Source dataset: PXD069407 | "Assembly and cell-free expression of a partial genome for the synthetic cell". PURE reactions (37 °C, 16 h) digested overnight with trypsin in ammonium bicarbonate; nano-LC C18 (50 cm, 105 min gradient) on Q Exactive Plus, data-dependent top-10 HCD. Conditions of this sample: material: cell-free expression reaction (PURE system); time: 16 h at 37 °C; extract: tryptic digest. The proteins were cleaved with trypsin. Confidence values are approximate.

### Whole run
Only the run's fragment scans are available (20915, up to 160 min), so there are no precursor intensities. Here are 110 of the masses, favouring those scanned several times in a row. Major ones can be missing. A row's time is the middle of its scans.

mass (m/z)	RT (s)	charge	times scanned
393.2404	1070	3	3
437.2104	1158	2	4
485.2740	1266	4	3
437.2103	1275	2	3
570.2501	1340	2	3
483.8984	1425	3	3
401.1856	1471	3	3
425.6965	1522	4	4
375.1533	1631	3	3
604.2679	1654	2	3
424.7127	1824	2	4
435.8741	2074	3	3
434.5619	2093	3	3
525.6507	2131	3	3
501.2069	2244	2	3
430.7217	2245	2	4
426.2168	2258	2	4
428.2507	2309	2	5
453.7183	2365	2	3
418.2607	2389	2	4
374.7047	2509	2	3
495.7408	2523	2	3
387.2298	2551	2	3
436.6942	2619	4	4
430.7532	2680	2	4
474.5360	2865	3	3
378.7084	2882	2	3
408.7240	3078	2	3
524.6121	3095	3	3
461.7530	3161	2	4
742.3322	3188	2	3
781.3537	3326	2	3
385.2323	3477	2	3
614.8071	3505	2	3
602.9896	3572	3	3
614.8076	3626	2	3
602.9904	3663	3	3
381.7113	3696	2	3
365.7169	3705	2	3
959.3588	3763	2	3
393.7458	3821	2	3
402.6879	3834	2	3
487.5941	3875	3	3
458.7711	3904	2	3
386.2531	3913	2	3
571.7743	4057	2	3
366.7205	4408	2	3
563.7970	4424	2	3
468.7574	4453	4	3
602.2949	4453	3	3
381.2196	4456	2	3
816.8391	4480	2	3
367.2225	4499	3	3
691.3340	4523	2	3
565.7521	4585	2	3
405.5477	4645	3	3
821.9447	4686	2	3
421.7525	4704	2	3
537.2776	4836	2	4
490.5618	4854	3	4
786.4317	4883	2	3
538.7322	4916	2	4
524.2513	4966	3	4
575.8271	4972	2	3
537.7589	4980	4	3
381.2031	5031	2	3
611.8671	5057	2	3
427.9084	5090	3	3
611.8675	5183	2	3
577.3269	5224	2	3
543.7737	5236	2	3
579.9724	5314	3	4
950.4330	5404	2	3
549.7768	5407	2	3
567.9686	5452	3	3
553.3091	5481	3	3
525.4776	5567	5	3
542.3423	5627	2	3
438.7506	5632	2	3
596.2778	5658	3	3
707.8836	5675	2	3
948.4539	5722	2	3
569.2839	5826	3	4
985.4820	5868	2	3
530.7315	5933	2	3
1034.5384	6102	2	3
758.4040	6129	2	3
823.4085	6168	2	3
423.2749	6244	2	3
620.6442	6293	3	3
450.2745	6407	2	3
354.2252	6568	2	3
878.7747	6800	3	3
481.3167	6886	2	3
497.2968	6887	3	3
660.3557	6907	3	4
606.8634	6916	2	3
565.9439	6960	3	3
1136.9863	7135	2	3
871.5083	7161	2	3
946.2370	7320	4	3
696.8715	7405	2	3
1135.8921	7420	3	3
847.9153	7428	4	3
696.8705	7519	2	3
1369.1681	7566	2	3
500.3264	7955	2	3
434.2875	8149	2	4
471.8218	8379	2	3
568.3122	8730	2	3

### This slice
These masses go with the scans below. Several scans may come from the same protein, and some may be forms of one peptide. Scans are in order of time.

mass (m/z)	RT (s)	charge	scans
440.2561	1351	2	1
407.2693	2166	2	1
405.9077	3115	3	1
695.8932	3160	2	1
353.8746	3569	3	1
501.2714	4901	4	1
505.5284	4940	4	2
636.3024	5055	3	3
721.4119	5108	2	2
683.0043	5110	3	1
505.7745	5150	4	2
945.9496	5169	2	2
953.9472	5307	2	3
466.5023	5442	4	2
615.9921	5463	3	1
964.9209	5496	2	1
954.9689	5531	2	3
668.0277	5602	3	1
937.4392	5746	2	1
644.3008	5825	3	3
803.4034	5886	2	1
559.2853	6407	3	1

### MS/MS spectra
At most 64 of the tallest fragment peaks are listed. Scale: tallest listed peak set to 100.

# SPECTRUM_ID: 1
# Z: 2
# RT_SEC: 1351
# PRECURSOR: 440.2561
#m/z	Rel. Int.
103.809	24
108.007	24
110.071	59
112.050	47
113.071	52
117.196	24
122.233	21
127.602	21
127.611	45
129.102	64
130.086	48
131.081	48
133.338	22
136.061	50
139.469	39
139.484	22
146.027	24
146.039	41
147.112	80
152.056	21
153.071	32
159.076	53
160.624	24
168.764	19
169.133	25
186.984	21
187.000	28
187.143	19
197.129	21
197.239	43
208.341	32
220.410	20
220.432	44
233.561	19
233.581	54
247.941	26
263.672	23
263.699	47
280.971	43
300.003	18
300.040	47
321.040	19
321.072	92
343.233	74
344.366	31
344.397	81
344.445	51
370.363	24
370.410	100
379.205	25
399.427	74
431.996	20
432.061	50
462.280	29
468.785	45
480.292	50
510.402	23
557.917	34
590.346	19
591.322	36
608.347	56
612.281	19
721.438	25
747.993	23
Potential peptides:
- GTLQHPVK (0.99)
Protein: Small ribosomal subunit protein uS5 (rpsE, P0A7W3, Escherichia coli)
Annotated peaks:
110.071 immonium H
129.102 y1-H2O
130.086 y1-NH3
131.081 a2
147.112 y1
159.076 b2
343.233 y3
379.205 LQH internal
462.280 y4-H2O
480.292 y4
591.322 y5-NH3
608.347 y5
721.438 y6

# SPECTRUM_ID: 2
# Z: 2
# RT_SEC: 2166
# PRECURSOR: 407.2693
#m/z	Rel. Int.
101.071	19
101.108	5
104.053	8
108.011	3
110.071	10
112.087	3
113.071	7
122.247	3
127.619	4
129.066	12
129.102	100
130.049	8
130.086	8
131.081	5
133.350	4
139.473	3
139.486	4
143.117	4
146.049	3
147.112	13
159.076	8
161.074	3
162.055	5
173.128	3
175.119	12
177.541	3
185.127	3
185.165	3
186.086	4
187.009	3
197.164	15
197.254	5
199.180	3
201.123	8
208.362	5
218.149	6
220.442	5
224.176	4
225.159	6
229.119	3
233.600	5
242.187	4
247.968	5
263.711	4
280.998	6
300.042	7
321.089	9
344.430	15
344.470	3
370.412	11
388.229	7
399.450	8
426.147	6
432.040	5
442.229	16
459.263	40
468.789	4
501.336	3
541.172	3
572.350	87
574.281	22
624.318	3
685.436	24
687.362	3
Potential peptides:
- KLIAVNR (0.98)
Protein: Small ribosomal subunit protein uS5 (rpsE, P0A7W3, Escherichia coli)
Annotated peaks:
101.108 a1
112.087 immonium R-NH3
175.119 y1
224.176 b2-H2O
225.159 b2-NH3
242.187 b2
388.229 y3
459.263 y4
572.350 y5
685.436 y6

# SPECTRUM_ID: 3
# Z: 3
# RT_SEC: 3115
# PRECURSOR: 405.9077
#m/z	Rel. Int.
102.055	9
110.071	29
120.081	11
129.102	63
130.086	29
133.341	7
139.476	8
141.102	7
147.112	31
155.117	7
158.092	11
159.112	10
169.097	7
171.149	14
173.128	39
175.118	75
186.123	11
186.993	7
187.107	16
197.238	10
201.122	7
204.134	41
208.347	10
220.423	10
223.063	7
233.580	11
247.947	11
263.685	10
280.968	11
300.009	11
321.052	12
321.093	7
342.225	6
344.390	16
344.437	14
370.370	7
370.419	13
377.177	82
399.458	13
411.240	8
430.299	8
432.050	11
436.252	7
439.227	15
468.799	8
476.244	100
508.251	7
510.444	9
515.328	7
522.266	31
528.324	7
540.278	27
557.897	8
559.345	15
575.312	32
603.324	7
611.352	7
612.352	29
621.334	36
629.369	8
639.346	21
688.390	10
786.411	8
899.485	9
Potential peptides:
- RGKSVEEILGK (0.99)
Protein: Small ribosomal subunit protein uS5 (rpsE, P0A7W3, Escherichia coli)
Annotated peaks:
102.055 immonium E
129.102 y1-H2O
130.086 y1-NH3
147.112 y1
159.112 y3^2+
186.123 y2-H2O
187.107 y2-NH3
204.134 y2
342.225 b3
411.240 b4-H2O
430.299 y4
528.324 b5
559.345 y5
639.346 b6-H2O
688.390 y6
786.411 b7
899.485 b8
Likely interfering peptide: TSHITVVVSDR/3 at m/z 405.22, with y1 175.118, y3 377.177, b4 439.227, y4 476.244, b5 540.278, y5 575.312

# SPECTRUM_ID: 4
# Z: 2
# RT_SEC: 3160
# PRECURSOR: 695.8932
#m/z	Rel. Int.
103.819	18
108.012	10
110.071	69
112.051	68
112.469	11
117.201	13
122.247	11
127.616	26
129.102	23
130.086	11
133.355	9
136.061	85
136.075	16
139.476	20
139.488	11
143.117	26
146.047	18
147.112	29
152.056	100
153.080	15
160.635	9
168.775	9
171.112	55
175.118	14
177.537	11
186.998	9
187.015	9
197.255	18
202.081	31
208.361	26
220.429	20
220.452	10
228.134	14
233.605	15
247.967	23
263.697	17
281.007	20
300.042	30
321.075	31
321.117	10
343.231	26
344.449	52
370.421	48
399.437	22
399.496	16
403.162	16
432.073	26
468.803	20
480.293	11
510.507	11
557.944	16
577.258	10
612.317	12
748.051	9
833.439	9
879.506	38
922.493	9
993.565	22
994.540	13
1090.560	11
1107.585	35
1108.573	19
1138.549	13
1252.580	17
Against scan 1, this peptide measures about 511.27 Da heavier. The peaks in common include scan 1's y1, y3 and y4.
Potential peptides:
- VALNNGTLQHPVK (0.99)
Protein: Small ribosomal subunit protein uS5 (rpsE, P0A7W3, Escherichia coli)
Annotated peaks:
110.071 immonium H
129.102 y1-H2O
130.086 y1-NH3
143.117 a2
147.112 y1
171.112 b2
343.231 y3
480.293 y4
879.506 y8
993.565 y9
1090.560 y10-NH3
1107.585 y10

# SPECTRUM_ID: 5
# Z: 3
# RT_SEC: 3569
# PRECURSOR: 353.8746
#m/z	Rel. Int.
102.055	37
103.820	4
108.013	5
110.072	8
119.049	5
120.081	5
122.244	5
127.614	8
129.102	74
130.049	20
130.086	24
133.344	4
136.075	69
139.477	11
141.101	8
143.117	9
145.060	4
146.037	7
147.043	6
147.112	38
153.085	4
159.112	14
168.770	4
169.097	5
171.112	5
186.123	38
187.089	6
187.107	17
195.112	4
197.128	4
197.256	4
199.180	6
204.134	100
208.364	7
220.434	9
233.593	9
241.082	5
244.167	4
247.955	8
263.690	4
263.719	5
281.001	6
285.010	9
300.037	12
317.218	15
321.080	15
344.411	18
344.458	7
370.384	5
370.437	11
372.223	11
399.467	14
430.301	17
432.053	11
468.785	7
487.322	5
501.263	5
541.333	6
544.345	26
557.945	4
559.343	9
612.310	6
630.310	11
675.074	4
Against scan 3, this peptide measures about 156.10 Da lighter. Recurring here: scan 3's y1, y2, y3^2+, y4 and y5. Moved by the same mass: scan 3's b3 to 186.123 (b2 here), b5 to 372.223 (b4 here), b7 to 630.310 (b6 here).
Potential peptides:
- GKSVEEILGK (0.99)
Protein: Small ribosomal subunit protein uS5 (rpsE, P0A7W3, Escherichia coli)
Annotated peaks:
102.055 immonium E
129.102 y1-H2O
130.086 y1-NH3
147.112 y1
159.112 y3^2+
169.097 b2-NH3
186.123 b2
187.107 y2-NH3
204.134 y2
317.218 y3
372.223 b4
430.301 y4
501.263 b5
541.333 y5-H2O
559.343 y5
630.310 b6

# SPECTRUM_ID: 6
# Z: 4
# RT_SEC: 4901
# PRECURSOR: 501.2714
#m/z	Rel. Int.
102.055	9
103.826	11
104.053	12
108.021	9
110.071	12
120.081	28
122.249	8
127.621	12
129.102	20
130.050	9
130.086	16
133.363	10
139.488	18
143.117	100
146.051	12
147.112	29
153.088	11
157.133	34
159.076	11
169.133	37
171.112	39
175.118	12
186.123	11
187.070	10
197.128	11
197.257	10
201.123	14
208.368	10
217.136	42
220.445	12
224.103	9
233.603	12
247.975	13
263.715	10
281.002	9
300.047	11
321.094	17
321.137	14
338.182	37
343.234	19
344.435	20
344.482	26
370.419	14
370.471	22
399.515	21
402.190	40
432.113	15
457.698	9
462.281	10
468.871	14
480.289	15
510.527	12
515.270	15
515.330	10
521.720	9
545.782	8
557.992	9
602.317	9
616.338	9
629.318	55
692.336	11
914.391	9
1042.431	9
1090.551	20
Potential peptides:
- RNMINVALNN[Ammonia-loss]GTLQHPVK (0.20)
- RNMINVALN[Ammonia-loss]NGTLQHPVK (0.20)
Protein: Small ribosomal subunit protein uS5 (rpsE, P0A7W3, Escherichia coli), if the peptide is right
Annotated peaks (best match):
104.053 immonium M
110.071 immonium H
129.102 y1-H2O
130.086 y1-NH3
147.112 y1
343.234 y3
402.190 b3
462.281 y4-H2O
480.289 y4
515.270 b4
545.782 y10^2+
602.317 y11^2+
629.318 b5
1090.551 y10

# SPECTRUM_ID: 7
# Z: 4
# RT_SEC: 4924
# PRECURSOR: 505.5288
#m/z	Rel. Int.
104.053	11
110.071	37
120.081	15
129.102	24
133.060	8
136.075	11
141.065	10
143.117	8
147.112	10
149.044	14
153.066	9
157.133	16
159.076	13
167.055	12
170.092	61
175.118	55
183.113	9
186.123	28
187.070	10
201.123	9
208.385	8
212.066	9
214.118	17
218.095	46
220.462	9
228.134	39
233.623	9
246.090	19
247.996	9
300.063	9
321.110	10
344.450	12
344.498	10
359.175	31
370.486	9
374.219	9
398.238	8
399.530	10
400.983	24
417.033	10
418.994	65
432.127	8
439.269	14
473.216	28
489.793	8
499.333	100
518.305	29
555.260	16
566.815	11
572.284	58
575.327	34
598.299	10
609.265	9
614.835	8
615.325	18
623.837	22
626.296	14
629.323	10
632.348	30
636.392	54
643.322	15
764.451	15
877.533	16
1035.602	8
Potential peptides:
- NMINVALNNGTLQHPVKGV (0.90)
Protein: Small ribosomal subunit protein uS5 (rpsE, P0A7W3, Escherichia coli)
Annotated peaks:
104.053 immonium M
110.071 immonium H
141.065 GT-H2O internal
159.076 GT internal
186.123 KG internal
214.118 NV internal
218.095 a2
228.134 IN internal
246.090 b2
359.175 b3
374.219 y7-NH3^2+
439.269 y8^2+
473.216 b4
489.793 y9^2+
499.333 y5
518.305 y10^2+
555.260 b5-NH3
566.815 y11-NH3^2+
572.284 b5
575.327 y11^2+
623.837 y12-NH3^2+
626.296 b6-NH3
632.348 y12^2+
636.392 y6
643.322 b6
764.451 y7
877.533 y8
1035.602 y10

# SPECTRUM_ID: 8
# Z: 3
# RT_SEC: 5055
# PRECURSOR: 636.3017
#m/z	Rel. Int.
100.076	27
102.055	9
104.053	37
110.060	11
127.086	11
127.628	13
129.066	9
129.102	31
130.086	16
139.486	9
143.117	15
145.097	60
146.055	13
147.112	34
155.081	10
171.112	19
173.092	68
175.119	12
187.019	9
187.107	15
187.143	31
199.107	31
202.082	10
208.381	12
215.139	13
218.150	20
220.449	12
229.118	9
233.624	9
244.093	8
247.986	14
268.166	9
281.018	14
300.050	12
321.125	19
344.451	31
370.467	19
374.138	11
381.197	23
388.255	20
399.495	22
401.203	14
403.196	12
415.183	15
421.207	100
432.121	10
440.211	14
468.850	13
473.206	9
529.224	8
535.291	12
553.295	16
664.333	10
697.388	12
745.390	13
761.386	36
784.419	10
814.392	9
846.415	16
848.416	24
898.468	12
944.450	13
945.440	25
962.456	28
Potential peptides:
- ATIDGLENMNSPEM[Oxidation]VAAK (0.99)
Protein: Small ribosomal subunit protein uS5 (rpsE, P0A7W3, Escherichia coli)
Annotated peaks:
102.055 immonium E
104.053 immonium M
129.102 y1-H2O
130.086 y1-NH3
143.117 GL-CO internal
145.097 y3^2+
147.112 y1
155.081 b2-H2O
171.112 GL internal
173.092 b2
187.143 TI-CO internal
202.082 NS internal
215.139 TI internal
218.150 y2
229.118 ID internal
244.093 EN internal
268.166 b3-H2O
374.138 PEM[Oxidation] internal
381.197 y7^2+
388.255 y4
401.203 b4
415.183 DGLE internal
440.211 b5-H2O
473.206 PEM[Oxidation]V internal
535.291 y5
553.295 b6-H2O
664.333 y6
697.388 y7-CH4SO
761.386 y7
784.419 y8-CH4SO
814.392 b8
848.416 y8
898.468 y9-CH4SO
944.450 y9-H2O
945.440 b9
962.456 y9

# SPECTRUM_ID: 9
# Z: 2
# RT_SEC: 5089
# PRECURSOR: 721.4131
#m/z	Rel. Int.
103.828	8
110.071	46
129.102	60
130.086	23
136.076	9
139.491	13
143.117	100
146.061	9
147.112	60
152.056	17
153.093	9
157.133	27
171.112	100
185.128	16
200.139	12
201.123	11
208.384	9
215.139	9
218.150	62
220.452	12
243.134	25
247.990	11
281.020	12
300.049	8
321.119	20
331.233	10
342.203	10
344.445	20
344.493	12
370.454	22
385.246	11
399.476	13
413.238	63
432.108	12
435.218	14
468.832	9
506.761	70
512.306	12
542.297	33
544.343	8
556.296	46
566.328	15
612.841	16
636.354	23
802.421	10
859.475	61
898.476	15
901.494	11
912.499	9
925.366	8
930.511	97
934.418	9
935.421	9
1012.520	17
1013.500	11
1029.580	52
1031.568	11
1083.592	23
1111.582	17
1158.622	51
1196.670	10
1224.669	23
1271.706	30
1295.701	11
Potential peptides: no confident match

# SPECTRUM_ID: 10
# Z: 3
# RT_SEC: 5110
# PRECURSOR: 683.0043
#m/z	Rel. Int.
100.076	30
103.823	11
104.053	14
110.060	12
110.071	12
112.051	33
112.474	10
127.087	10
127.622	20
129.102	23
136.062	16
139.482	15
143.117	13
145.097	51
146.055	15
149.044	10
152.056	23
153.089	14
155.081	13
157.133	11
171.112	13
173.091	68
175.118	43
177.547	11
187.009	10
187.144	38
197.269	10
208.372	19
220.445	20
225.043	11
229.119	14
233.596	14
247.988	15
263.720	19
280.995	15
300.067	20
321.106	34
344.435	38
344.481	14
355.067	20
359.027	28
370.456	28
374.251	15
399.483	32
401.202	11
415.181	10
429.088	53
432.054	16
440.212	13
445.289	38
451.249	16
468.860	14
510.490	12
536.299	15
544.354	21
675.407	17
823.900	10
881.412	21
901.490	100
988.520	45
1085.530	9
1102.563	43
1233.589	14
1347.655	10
Relative to scan 8, the neutral mass is about 140.11 Da heavier. Shared peaks include that scan's b2 and b4. Shifted by that mass, divided by the ion's charge: scan 8's y7 to 901.490 (y8 here), y7^2+ to 451.249 (y8^2+ here), y8 to 988.520 (y9 here), y9 to 1102.563 (y10 here).
Potential peptides:
- ATIDGLENMNSPEMVAAKR (0.99)
Protein: Small ribosomal subunit protein uS5 (rpsE, P0A7W3, Escherichia coli)
Annotated peaks:
104.053 immonium M
143.117 GL-CO internal
145.097 a2
155.081 b2-H2O
171.112 GL internal
173.091 b2
175.118 y1
229.119 ID internal
374.251 y3
401.202 b4
415.181 DGLE internal
440.212 b5-H2O
445.289 y4
451.249 y8^2+
544.354 y5
823.900 y15^2+
881.412 y16^2+
901.490 y8
988.520 y9
1085.530 y10-NH3
1102.563 y10
1233.589 y11
1347.655 y12

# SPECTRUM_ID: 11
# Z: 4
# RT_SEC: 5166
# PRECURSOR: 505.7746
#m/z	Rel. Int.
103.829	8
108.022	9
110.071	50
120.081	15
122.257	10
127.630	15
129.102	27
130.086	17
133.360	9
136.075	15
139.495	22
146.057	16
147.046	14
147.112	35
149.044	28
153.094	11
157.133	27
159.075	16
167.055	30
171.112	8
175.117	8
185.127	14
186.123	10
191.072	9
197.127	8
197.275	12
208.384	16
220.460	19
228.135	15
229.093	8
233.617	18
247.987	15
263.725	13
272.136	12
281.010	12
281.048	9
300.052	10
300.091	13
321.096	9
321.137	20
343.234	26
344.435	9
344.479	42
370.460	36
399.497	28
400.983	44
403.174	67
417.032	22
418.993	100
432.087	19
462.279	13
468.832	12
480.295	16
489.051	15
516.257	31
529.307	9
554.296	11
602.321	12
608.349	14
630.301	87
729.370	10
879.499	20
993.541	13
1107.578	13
Against scan 4, the neutral mass is about 629.30 Da heavier. Shared peaks include scan 4's y1, y3, y4, y8 and y10.
Potential peptides:
- RN[Deamidated]MINVALNNGTLQHPVK (0.99)
Protein: Small ribosomal subunit protein uS5 (rpsE, P0A7W3, Escherichia coli)
Annotated peaks:
110.071 immonium H
129.102 y1-H2O
130.086 y1-NH3
147.112 y1
272.136 b2
343.234 y3
403.174 b3
462.279 y4-H2O
480.295 y4
516.257 b4
554.296 y10^2+
602.321 y11-NH3^2+
608.349 y5
630.301 b5
729.370 b6
879.499 y8
993.541 y9
1107.578 y10

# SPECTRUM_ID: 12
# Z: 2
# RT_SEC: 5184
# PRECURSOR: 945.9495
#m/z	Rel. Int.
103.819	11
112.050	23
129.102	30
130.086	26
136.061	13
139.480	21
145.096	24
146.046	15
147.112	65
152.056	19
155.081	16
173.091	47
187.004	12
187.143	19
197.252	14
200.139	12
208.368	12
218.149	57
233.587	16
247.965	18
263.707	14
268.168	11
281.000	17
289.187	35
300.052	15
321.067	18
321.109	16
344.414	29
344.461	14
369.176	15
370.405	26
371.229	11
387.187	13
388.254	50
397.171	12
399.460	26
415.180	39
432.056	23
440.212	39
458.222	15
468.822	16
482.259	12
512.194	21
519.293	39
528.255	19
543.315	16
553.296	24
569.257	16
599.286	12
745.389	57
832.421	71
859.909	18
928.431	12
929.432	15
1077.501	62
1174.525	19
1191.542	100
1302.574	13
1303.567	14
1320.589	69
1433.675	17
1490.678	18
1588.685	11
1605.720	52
Relative to scan 8, this peptide measures about 16.00 Da lighter. Recurring here: that scan's b2, y1, y2 and y4. Moved by the same mass: that scan's y5 to 519.293, y7 to 745.389, y8 to 832.421.
Potential peptides:
- ATIDGLENMNSPEMVAAK (0.99)
Protein: Small ribosomal subunit protein uS5 (rpsE, P0A7W3, Escherichia coli)
Annotated peaks:
129.102 y1-H2O
130.086 y1-NH3
145.096 a2
147.112 y1
155.081 b2-H2O
173.091 b2
200.139 y2-H2O
218.149 y2
268.168 b3-H2O
289.187 y3
371.229 y4-NH3
387.187 TIDG internal
388.254 y4
415.180 DGLE internal
440.212 b5-H2O
458.222 b5
519.293 y5
553.296 b6-H2O
599.286 PEMVAA internal
745.389 y7
832.421 y8
859.909 y16^2+
929.432 y9-NH3
1077.501 y10
1174.525 y11-NH3
1191.542 y11
1302.574 y12-H2O
1303.567 y12-NH3
1320.589 y12
1433.675 y13
1490.678 y14
1588.685 y15-NH3
1605.720 y15

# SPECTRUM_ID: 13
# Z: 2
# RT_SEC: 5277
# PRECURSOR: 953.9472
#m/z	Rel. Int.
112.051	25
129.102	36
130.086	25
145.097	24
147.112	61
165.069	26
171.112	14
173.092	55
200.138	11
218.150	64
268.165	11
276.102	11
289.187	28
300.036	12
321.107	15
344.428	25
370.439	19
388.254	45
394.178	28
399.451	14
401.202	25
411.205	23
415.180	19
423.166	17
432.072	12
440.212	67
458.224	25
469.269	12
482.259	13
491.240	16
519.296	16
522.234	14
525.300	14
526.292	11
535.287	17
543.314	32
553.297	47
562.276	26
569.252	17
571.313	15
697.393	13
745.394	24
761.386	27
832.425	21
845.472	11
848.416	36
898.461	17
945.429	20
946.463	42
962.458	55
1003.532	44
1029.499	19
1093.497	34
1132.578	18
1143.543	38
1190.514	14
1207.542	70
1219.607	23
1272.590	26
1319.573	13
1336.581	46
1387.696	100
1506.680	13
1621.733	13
The same neutral mass as scan 8, in a different charge state, but 4 min later. Recurring here: that scan's b9, y1, y2, y4, y5, y7, y8 and y9.
Potential peptides:
- ATIDGLENMNSPEM[Oxidation]VAAK (0.95)
Protein: Small ribosomal subunit protein uS5 (rpsE, P0A7W3, Escherichia coli)
Annotated peaks:
129.102 y1-H2O
130.086 y1-NH3
145.097 a2
147.112 y1
171.112 GL internal
173.092 b2
200.138 y2-H2O
218.150 y2
268.165 b3-H2O
289.187 y3
388.254 y4
401.202 b4
415.180 DGLE internal
440.212 b5-H2O
458.224 b5
535.287 y5
543.314 a6
553.297 b6-H2O
571.313 b6
761.386 y7
848.416 y8
898.461 y9-CH4SO
945.429 b9
962.458 y9
1029.499 y10-CH4SO
1093.497 y10
1143.543 y11-CH4SO
1190.514 y11-NH3
1207.542 y11
1272.590 y12-CH4SO
1319.573 y12-NH3
1336.581 y12
1506.680 y14
1621.733 y15

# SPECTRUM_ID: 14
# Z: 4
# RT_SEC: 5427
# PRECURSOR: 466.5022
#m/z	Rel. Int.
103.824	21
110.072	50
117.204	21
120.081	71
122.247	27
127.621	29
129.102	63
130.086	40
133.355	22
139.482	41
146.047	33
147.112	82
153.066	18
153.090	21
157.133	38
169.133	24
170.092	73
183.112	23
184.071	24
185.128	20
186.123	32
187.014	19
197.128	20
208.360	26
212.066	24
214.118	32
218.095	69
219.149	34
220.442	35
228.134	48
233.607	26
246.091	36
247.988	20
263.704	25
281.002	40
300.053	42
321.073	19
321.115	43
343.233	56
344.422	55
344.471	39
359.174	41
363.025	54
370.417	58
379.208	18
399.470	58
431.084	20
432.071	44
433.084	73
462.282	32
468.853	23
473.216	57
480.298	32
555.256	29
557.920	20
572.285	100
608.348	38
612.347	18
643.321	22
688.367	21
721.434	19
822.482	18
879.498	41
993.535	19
Relative to scan 7, the neutral mass is about 156.11 Da lighter. The peaks in common include scan 7's b2, b3, b4, b5 and b6. Shifted by that mass: that scan's y5 to 343.233 (y3 here), y7 to 608.348 (y5 here), y8 to 721.434 (y6 here), y10 to 879.498 (y8 here).
Potential peptides:
- NMINVALNNGTLQHPVK (0.99)
Protein: Small ribosomal subunit protein uS5 (rpsE, P0A7W3, Escherichia coli)
Annotated peaks:
110.072 immonium H
129.102 y1-H2O
130.086 y1-NH3
147.112 y1
218.095 a2
246.091 b2
343.233 y3
359.174 b3
379.208 LQH internal
462.282 y4-H2O
473.216 b4
555.256 b5-NH3
572.285 b5
608.348 y5
643.321 b6
721.434 y6
822.482 y7
879.498 y8

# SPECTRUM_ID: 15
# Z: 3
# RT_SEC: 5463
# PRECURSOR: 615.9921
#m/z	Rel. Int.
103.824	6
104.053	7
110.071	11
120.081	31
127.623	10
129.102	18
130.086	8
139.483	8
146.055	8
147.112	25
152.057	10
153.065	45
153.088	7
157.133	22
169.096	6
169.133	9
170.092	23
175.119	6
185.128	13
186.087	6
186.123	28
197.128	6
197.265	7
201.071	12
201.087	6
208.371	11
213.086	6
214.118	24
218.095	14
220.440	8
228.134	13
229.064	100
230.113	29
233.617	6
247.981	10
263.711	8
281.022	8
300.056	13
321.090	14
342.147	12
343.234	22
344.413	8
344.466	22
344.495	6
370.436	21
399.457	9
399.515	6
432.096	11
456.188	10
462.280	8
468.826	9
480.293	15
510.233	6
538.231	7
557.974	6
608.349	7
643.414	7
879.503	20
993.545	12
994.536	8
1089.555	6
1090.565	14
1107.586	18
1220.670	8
Compared with scan 14, the neutral mass is about 17.03 Da lighter. Recurring here: that scan's y1, y3, y5 and y8. Moved by the same mass: scan 14's b2 to 229.064, b3 to 342.147, b4 to 456.188.
Potential peptides:
- N[Ammonia-loss]MINVALNNGTLQHPVK (0.70)
Protein: Small ribosomal subunit protein uS5 (rpsE, P0A7W3, Escherichia coli), if the peptide is right
Annotated peaks:
104.053 immonium M
110.071 immonium H
129.102 y1-H2O
130.086 y1-NH3
147.112 y1
201.071 a2
229.064 b2
342.147 b3
343.234 y3
456.188 b4
462.280 y4-H2O
480.293 y4
538.231 b5-NH3
608.349 y5
879.503 y8
993.545 y9
1090.565 y10-NH3
1107.586 y10
1220.670 y11

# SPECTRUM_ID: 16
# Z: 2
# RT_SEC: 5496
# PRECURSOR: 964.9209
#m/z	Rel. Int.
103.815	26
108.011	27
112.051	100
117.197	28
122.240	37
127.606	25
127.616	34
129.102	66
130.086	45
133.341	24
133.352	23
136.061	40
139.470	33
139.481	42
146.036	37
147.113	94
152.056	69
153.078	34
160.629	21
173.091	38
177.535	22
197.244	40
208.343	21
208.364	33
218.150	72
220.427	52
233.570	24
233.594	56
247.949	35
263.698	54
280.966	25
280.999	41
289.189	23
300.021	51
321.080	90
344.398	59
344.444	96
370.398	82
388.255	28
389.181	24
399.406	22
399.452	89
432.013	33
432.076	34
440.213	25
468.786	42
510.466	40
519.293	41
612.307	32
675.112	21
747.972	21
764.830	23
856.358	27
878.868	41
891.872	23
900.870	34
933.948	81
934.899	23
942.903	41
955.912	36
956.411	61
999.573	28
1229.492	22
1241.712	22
Potential peptides:
- ATIDGLENMNSPEMVAAK and a calcium ion in place of two protons (+37.947 Da), position not fixed by the fragments (0.40)
Protein: Small ribosomal subunit protein uS5 (rpsE, P0A7W3, Escherichia coli), if the peptide is right
Annotated peaks:
129.102 y1-H2O
130.086 y1-NH3
147.113 y1
173.091 b2
218.150 y2
289.189 y3
388.255 y4
440.213 b5-H2O
519.293 y5
764.830 y14^2+
878.868 y16^2+
955.912 parent-H2O^2+
956.411 parent-NH3^2+

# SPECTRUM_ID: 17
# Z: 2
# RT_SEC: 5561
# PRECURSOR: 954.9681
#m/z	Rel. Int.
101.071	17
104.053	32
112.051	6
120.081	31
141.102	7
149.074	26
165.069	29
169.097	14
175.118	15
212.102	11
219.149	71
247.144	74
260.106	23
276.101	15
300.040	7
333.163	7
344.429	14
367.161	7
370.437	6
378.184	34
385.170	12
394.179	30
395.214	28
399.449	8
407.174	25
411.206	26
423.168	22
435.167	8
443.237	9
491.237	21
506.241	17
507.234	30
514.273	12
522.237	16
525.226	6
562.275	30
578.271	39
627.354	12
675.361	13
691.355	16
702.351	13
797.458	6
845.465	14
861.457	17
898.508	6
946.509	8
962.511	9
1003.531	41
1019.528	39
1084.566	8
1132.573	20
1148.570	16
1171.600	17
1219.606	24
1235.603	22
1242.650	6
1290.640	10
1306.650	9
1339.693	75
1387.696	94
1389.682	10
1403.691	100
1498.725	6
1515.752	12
Potential peptides:
- VFM[Oxidation]QPASEGTGIIAGGAMR (0.85)
- VFMQPASEGTGIIAGGAM[Oxidation]R (0.10)
Protein: Small ribosomal subunit protein uS5 (rpsE, P0A7W3, Escherichia coli)
Annotated peaks (best match):
101.071 immonium Q
104.053 immonium M
120.081 immonium F
141.102 PA-CO internal
169.097 PA internal
175.118 y1
219.149 a2
247.144 b2
260.106 GAM internal
276.101 M[Oxidation]Q internal
385.170 PASE internal
394.179 b3
423.168 FM[Oxidation]Q internal
491.237 y5
522.237 b4
562.275 y6
675.361 y7
845.465 y9
946.509 y10
1003.531 y11
1132.573 y12
1219.606 y13
1290.640 y14
1387.696 y15
1498.725 y16-NH3
1515.752 y16

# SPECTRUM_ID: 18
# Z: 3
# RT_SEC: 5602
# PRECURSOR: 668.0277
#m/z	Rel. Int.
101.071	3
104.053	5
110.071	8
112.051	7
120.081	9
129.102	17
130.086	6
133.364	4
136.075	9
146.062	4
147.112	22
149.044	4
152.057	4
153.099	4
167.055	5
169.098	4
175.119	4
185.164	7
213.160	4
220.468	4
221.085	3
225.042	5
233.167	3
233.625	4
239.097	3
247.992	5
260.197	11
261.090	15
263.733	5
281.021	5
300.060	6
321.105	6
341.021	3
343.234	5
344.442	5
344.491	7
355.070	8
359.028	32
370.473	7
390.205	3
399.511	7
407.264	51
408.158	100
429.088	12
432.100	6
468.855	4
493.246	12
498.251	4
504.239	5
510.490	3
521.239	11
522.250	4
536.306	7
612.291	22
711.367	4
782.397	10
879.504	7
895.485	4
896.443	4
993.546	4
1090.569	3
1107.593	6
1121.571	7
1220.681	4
Relative to scan 11, this peptide measures about 18.01 Da lighter. Recurring here: that scan's y1, y3, y8, y9 and y10. Moved by the same mass: that scan's b4 to 498.251, b5 to 612.291, b6 to 711.367.
Potential peptides:
- RN[Ammonia-loss]MINVALNNGTLQHPVK (0.55)
- RNMIN[Ammonia-loss]VALNNGTLQHPVK (0.15)
Protein: Small ribosomal subunit protein uS5 (rpsE, P0A7W3, Escherichia coli), if the peptide is right
Annotated peaks (best match):
101.071 immonium Q
104.053 immonium M
110.071 immonium H
129.102 y1-H2O
130.086 y1-NH3
147.112 y1
343.234 y3
498.251 b4
612.291 b5
711.367 b6
782.397 b7
879.504 y8
895.485 b8
993.546 y9
1090.569 y10-NH3
1107.593 y10
1220.681 y11

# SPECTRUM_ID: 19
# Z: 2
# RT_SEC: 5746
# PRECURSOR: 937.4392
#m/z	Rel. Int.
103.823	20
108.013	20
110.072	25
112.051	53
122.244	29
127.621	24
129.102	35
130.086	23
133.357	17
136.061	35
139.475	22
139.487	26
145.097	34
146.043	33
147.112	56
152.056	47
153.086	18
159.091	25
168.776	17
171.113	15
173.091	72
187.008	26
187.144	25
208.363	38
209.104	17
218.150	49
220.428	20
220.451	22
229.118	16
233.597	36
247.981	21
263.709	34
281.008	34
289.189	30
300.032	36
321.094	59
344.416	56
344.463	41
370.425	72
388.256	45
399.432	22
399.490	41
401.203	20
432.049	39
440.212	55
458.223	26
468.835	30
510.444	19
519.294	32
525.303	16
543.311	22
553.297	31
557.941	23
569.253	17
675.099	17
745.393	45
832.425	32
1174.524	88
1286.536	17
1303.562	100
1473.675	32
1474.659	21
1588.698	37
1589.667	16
Potential peptides:
- ATIDGLENMN[Ammonia-loss]SPEMVAAK (0.35)
- ATIDGLEN[Ammonia-loss]MNSPEMVAAK (0.35)
Protein: Small ribosomal subunit protein uS5 (rpsE, P0A7W3, Escherichia coli), if the peptide is right
Annotated peaks (best match):
129.102 y1-H2O
130.086 y1-NH3
145.097 a2
147.112 y1
173.091 b2
218.150 y2
289.189 y3
388.256 y4
401.203 b4
440.212 b5-H2O
458.223 b5
519.294 y5
553.297 b6-H2O
745.393 y7
832.425 y8
1174.524 y11
1286.536 y12-NH3
1303.562 y12
1473.675 y14
1588.698 y15

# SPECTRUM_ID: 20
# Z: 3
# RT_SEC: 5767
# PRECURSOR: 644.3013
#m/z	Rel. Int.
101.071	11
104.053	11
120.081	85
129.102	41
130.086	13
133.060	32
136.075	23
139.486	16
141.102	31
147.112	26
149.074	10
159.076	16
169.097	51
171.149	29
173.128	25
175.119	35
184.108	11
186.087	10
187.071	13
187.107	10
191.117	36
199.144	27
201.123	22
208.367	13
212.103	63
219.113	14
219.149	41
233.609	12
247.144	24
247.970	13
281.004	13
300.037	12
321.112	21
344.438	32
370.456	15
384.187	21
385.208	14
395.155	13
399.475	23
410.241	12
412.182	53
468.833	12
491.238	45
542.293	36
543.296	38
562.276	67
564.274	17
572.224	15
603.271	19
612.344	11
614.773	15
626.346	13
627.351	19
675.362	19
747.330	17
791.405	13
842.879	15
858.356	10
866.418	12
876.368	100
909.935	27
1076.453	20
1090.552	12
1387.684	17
Potential peptides:
- VFMQPASEGTGIIAGGAMR and a potassium ion in place of a proton (+37.956 Da), position not fixed by the fragments (0.40)
Protein: Small ribosomal subunit protein uS5 (rpsE, P0A7W3, Escherichia coli), if the peptide is right
Annotated peaks:
101.071 immonium Q
104.053 immonium M
120.081 immonium F
175.119 y1
186.087 AGG internal
219.149 a2
247.144 b2
384.187 QPAS internal
491.238 y5
562.276 y6
675.362 y7
842.879 y17^2+

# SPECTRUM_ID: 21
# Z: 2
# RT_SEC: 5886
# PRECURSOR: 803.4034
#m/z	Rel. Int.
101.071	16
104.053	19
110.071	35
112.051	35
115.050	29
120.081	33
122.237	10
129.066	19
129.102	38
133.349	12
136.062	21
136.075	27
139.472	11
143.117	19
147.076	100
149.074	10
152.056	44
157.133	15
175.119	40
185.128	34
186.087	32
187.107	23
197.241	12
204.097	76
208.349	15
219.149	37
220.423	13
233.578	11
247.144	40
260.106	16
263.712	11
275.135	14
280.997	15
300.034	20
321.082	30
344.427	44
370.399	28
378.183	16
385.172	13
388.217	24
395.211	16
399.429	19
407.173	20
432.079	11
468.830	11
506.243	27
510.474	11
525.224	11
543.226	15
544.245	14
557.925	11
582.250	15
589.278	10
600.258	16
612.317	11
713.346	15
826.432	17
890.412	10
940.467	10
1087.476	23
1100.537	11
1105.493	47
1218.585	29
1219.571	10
Potential peptides:
- VFMQPASEGTGIIAGGA (0.99)
Protein: Small ribosomal subunit protein uS5 (rpsE, P0A7W3, Escherichia coli)
Annotated peaks:
101.071 immonium Q
104.053 immonium M
120.081 immonium F
129.066 y2-H2O
147.076 y2
186.087 y3-H2O
204.097 y3
219.149 a2
247.144 b2
275.135 y4
378.183 b3
385.172 PASE internal
388.217 y5
407.173 FMQ internal
506.243 b4
890.412 b8
1087.476 b11-H2O
1105.493 b11
1218.585 b12

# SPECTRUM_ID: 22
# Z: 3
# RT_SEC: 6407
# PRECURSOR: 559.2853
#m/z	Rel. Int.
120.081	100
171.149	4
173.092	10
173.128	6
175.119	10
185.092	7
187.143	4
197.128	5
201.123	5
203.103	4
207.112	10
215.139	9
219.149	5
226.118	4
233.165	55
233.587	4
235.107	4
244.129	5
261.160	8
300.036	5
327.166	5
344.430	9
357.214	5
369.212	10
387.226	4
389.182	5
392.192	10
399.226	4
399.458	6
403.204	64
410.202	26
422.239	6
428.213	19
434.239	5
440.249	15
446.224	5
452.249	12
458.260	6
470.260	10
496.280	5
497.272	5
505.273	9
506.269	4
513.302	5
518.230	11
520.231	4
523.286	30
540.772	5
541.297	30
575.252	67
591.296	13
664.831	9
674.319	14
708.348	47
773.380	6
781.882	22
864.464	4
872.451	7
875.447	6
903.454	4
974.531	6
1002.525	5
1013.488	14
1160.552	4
Potential peptides: no confident match

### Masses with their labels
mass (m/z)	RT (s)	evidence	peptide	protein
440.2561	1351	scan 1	GTLQHPVK	rpsE
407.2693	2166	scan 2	KLIAVNR	rpsE
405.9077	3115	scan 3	RGKSVEEILGK	rpsE
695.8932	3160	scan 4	VALNNGTLQHPVK	rpsE
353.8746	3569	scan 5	GKSVEEILGK	rpsE
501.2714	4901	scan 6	RNMINVALNN[Ammonia-loss]GTLQHPVK (only a guess)	rpsE, if the peptide is right
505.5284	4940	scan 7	NMINVALNNGTLQHPVKGV	rpsE
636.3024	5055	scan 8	ATIDGLENMNSPEM[Oxidation]VAAK	rpsE
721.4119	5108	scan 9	no label	-
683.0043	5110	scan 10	ATIDGLENMNSPEMVAAKR	rpsE
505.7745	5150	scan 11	RN[Deamidated]MINVALNNGTLQHPVK	rpsE
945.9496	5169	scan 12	ATIDGLENMNSPEMVAAK	rpsE
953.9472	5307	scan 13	ATIDGLENMNSPEM[Oxidation]VAAK	rpsE
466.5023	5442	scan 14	NMINVALNNGTLQHPVK	rpsE
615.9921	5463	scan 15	N[Ammonia-loss]MINVALNNGTLQHPVK (uncertain)	rpsE, if the peptide is right
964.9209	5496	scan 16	ATIDGLENMNSPEMVAAK and a calcium ion in place of two protons (+37.947 Da), position not fixed by the fragments (only a guess)	rpsE, if the peptide is right
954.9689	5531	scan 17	VFM[Oxidation]QPASEGTGIIAGGAMR (site uncertain)	rpsE
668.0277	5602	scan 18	RN[Ammonia-loss]MINVALNNGTLQHPVK (uncertain)	rpsE, if the peptide is right
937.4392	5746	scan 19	ATIDGLENMN[Ammonia-loss]SPEMVAAK (only a guess)	rpsE, if the peptide is right
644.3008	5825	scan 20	VFMQPASEGTGIIAGGAMR with a potassium ion in place of a proton (+37.956 Da); the site is not settled (only a guess)	rpsE, if the peptide is right
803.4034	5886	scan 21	VFMQPASEGTGIIAGGA	rpsE
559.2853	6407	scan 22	no label	-

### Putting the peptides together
- Scans 1, 2, 3, 4, 5, 7, 8, 10, 11, 12, 13, 14, 17 and 21: 12 peptides of Small ribosomal subunit protein uS5 (rpsE, P0A7W3, Escherichia coli). These scans cover residues 14-20, 69-88, 94-112 and 139-167 of its 167 residues. Scans 6, 15, 16, 18, 19 and 20 may belong here too.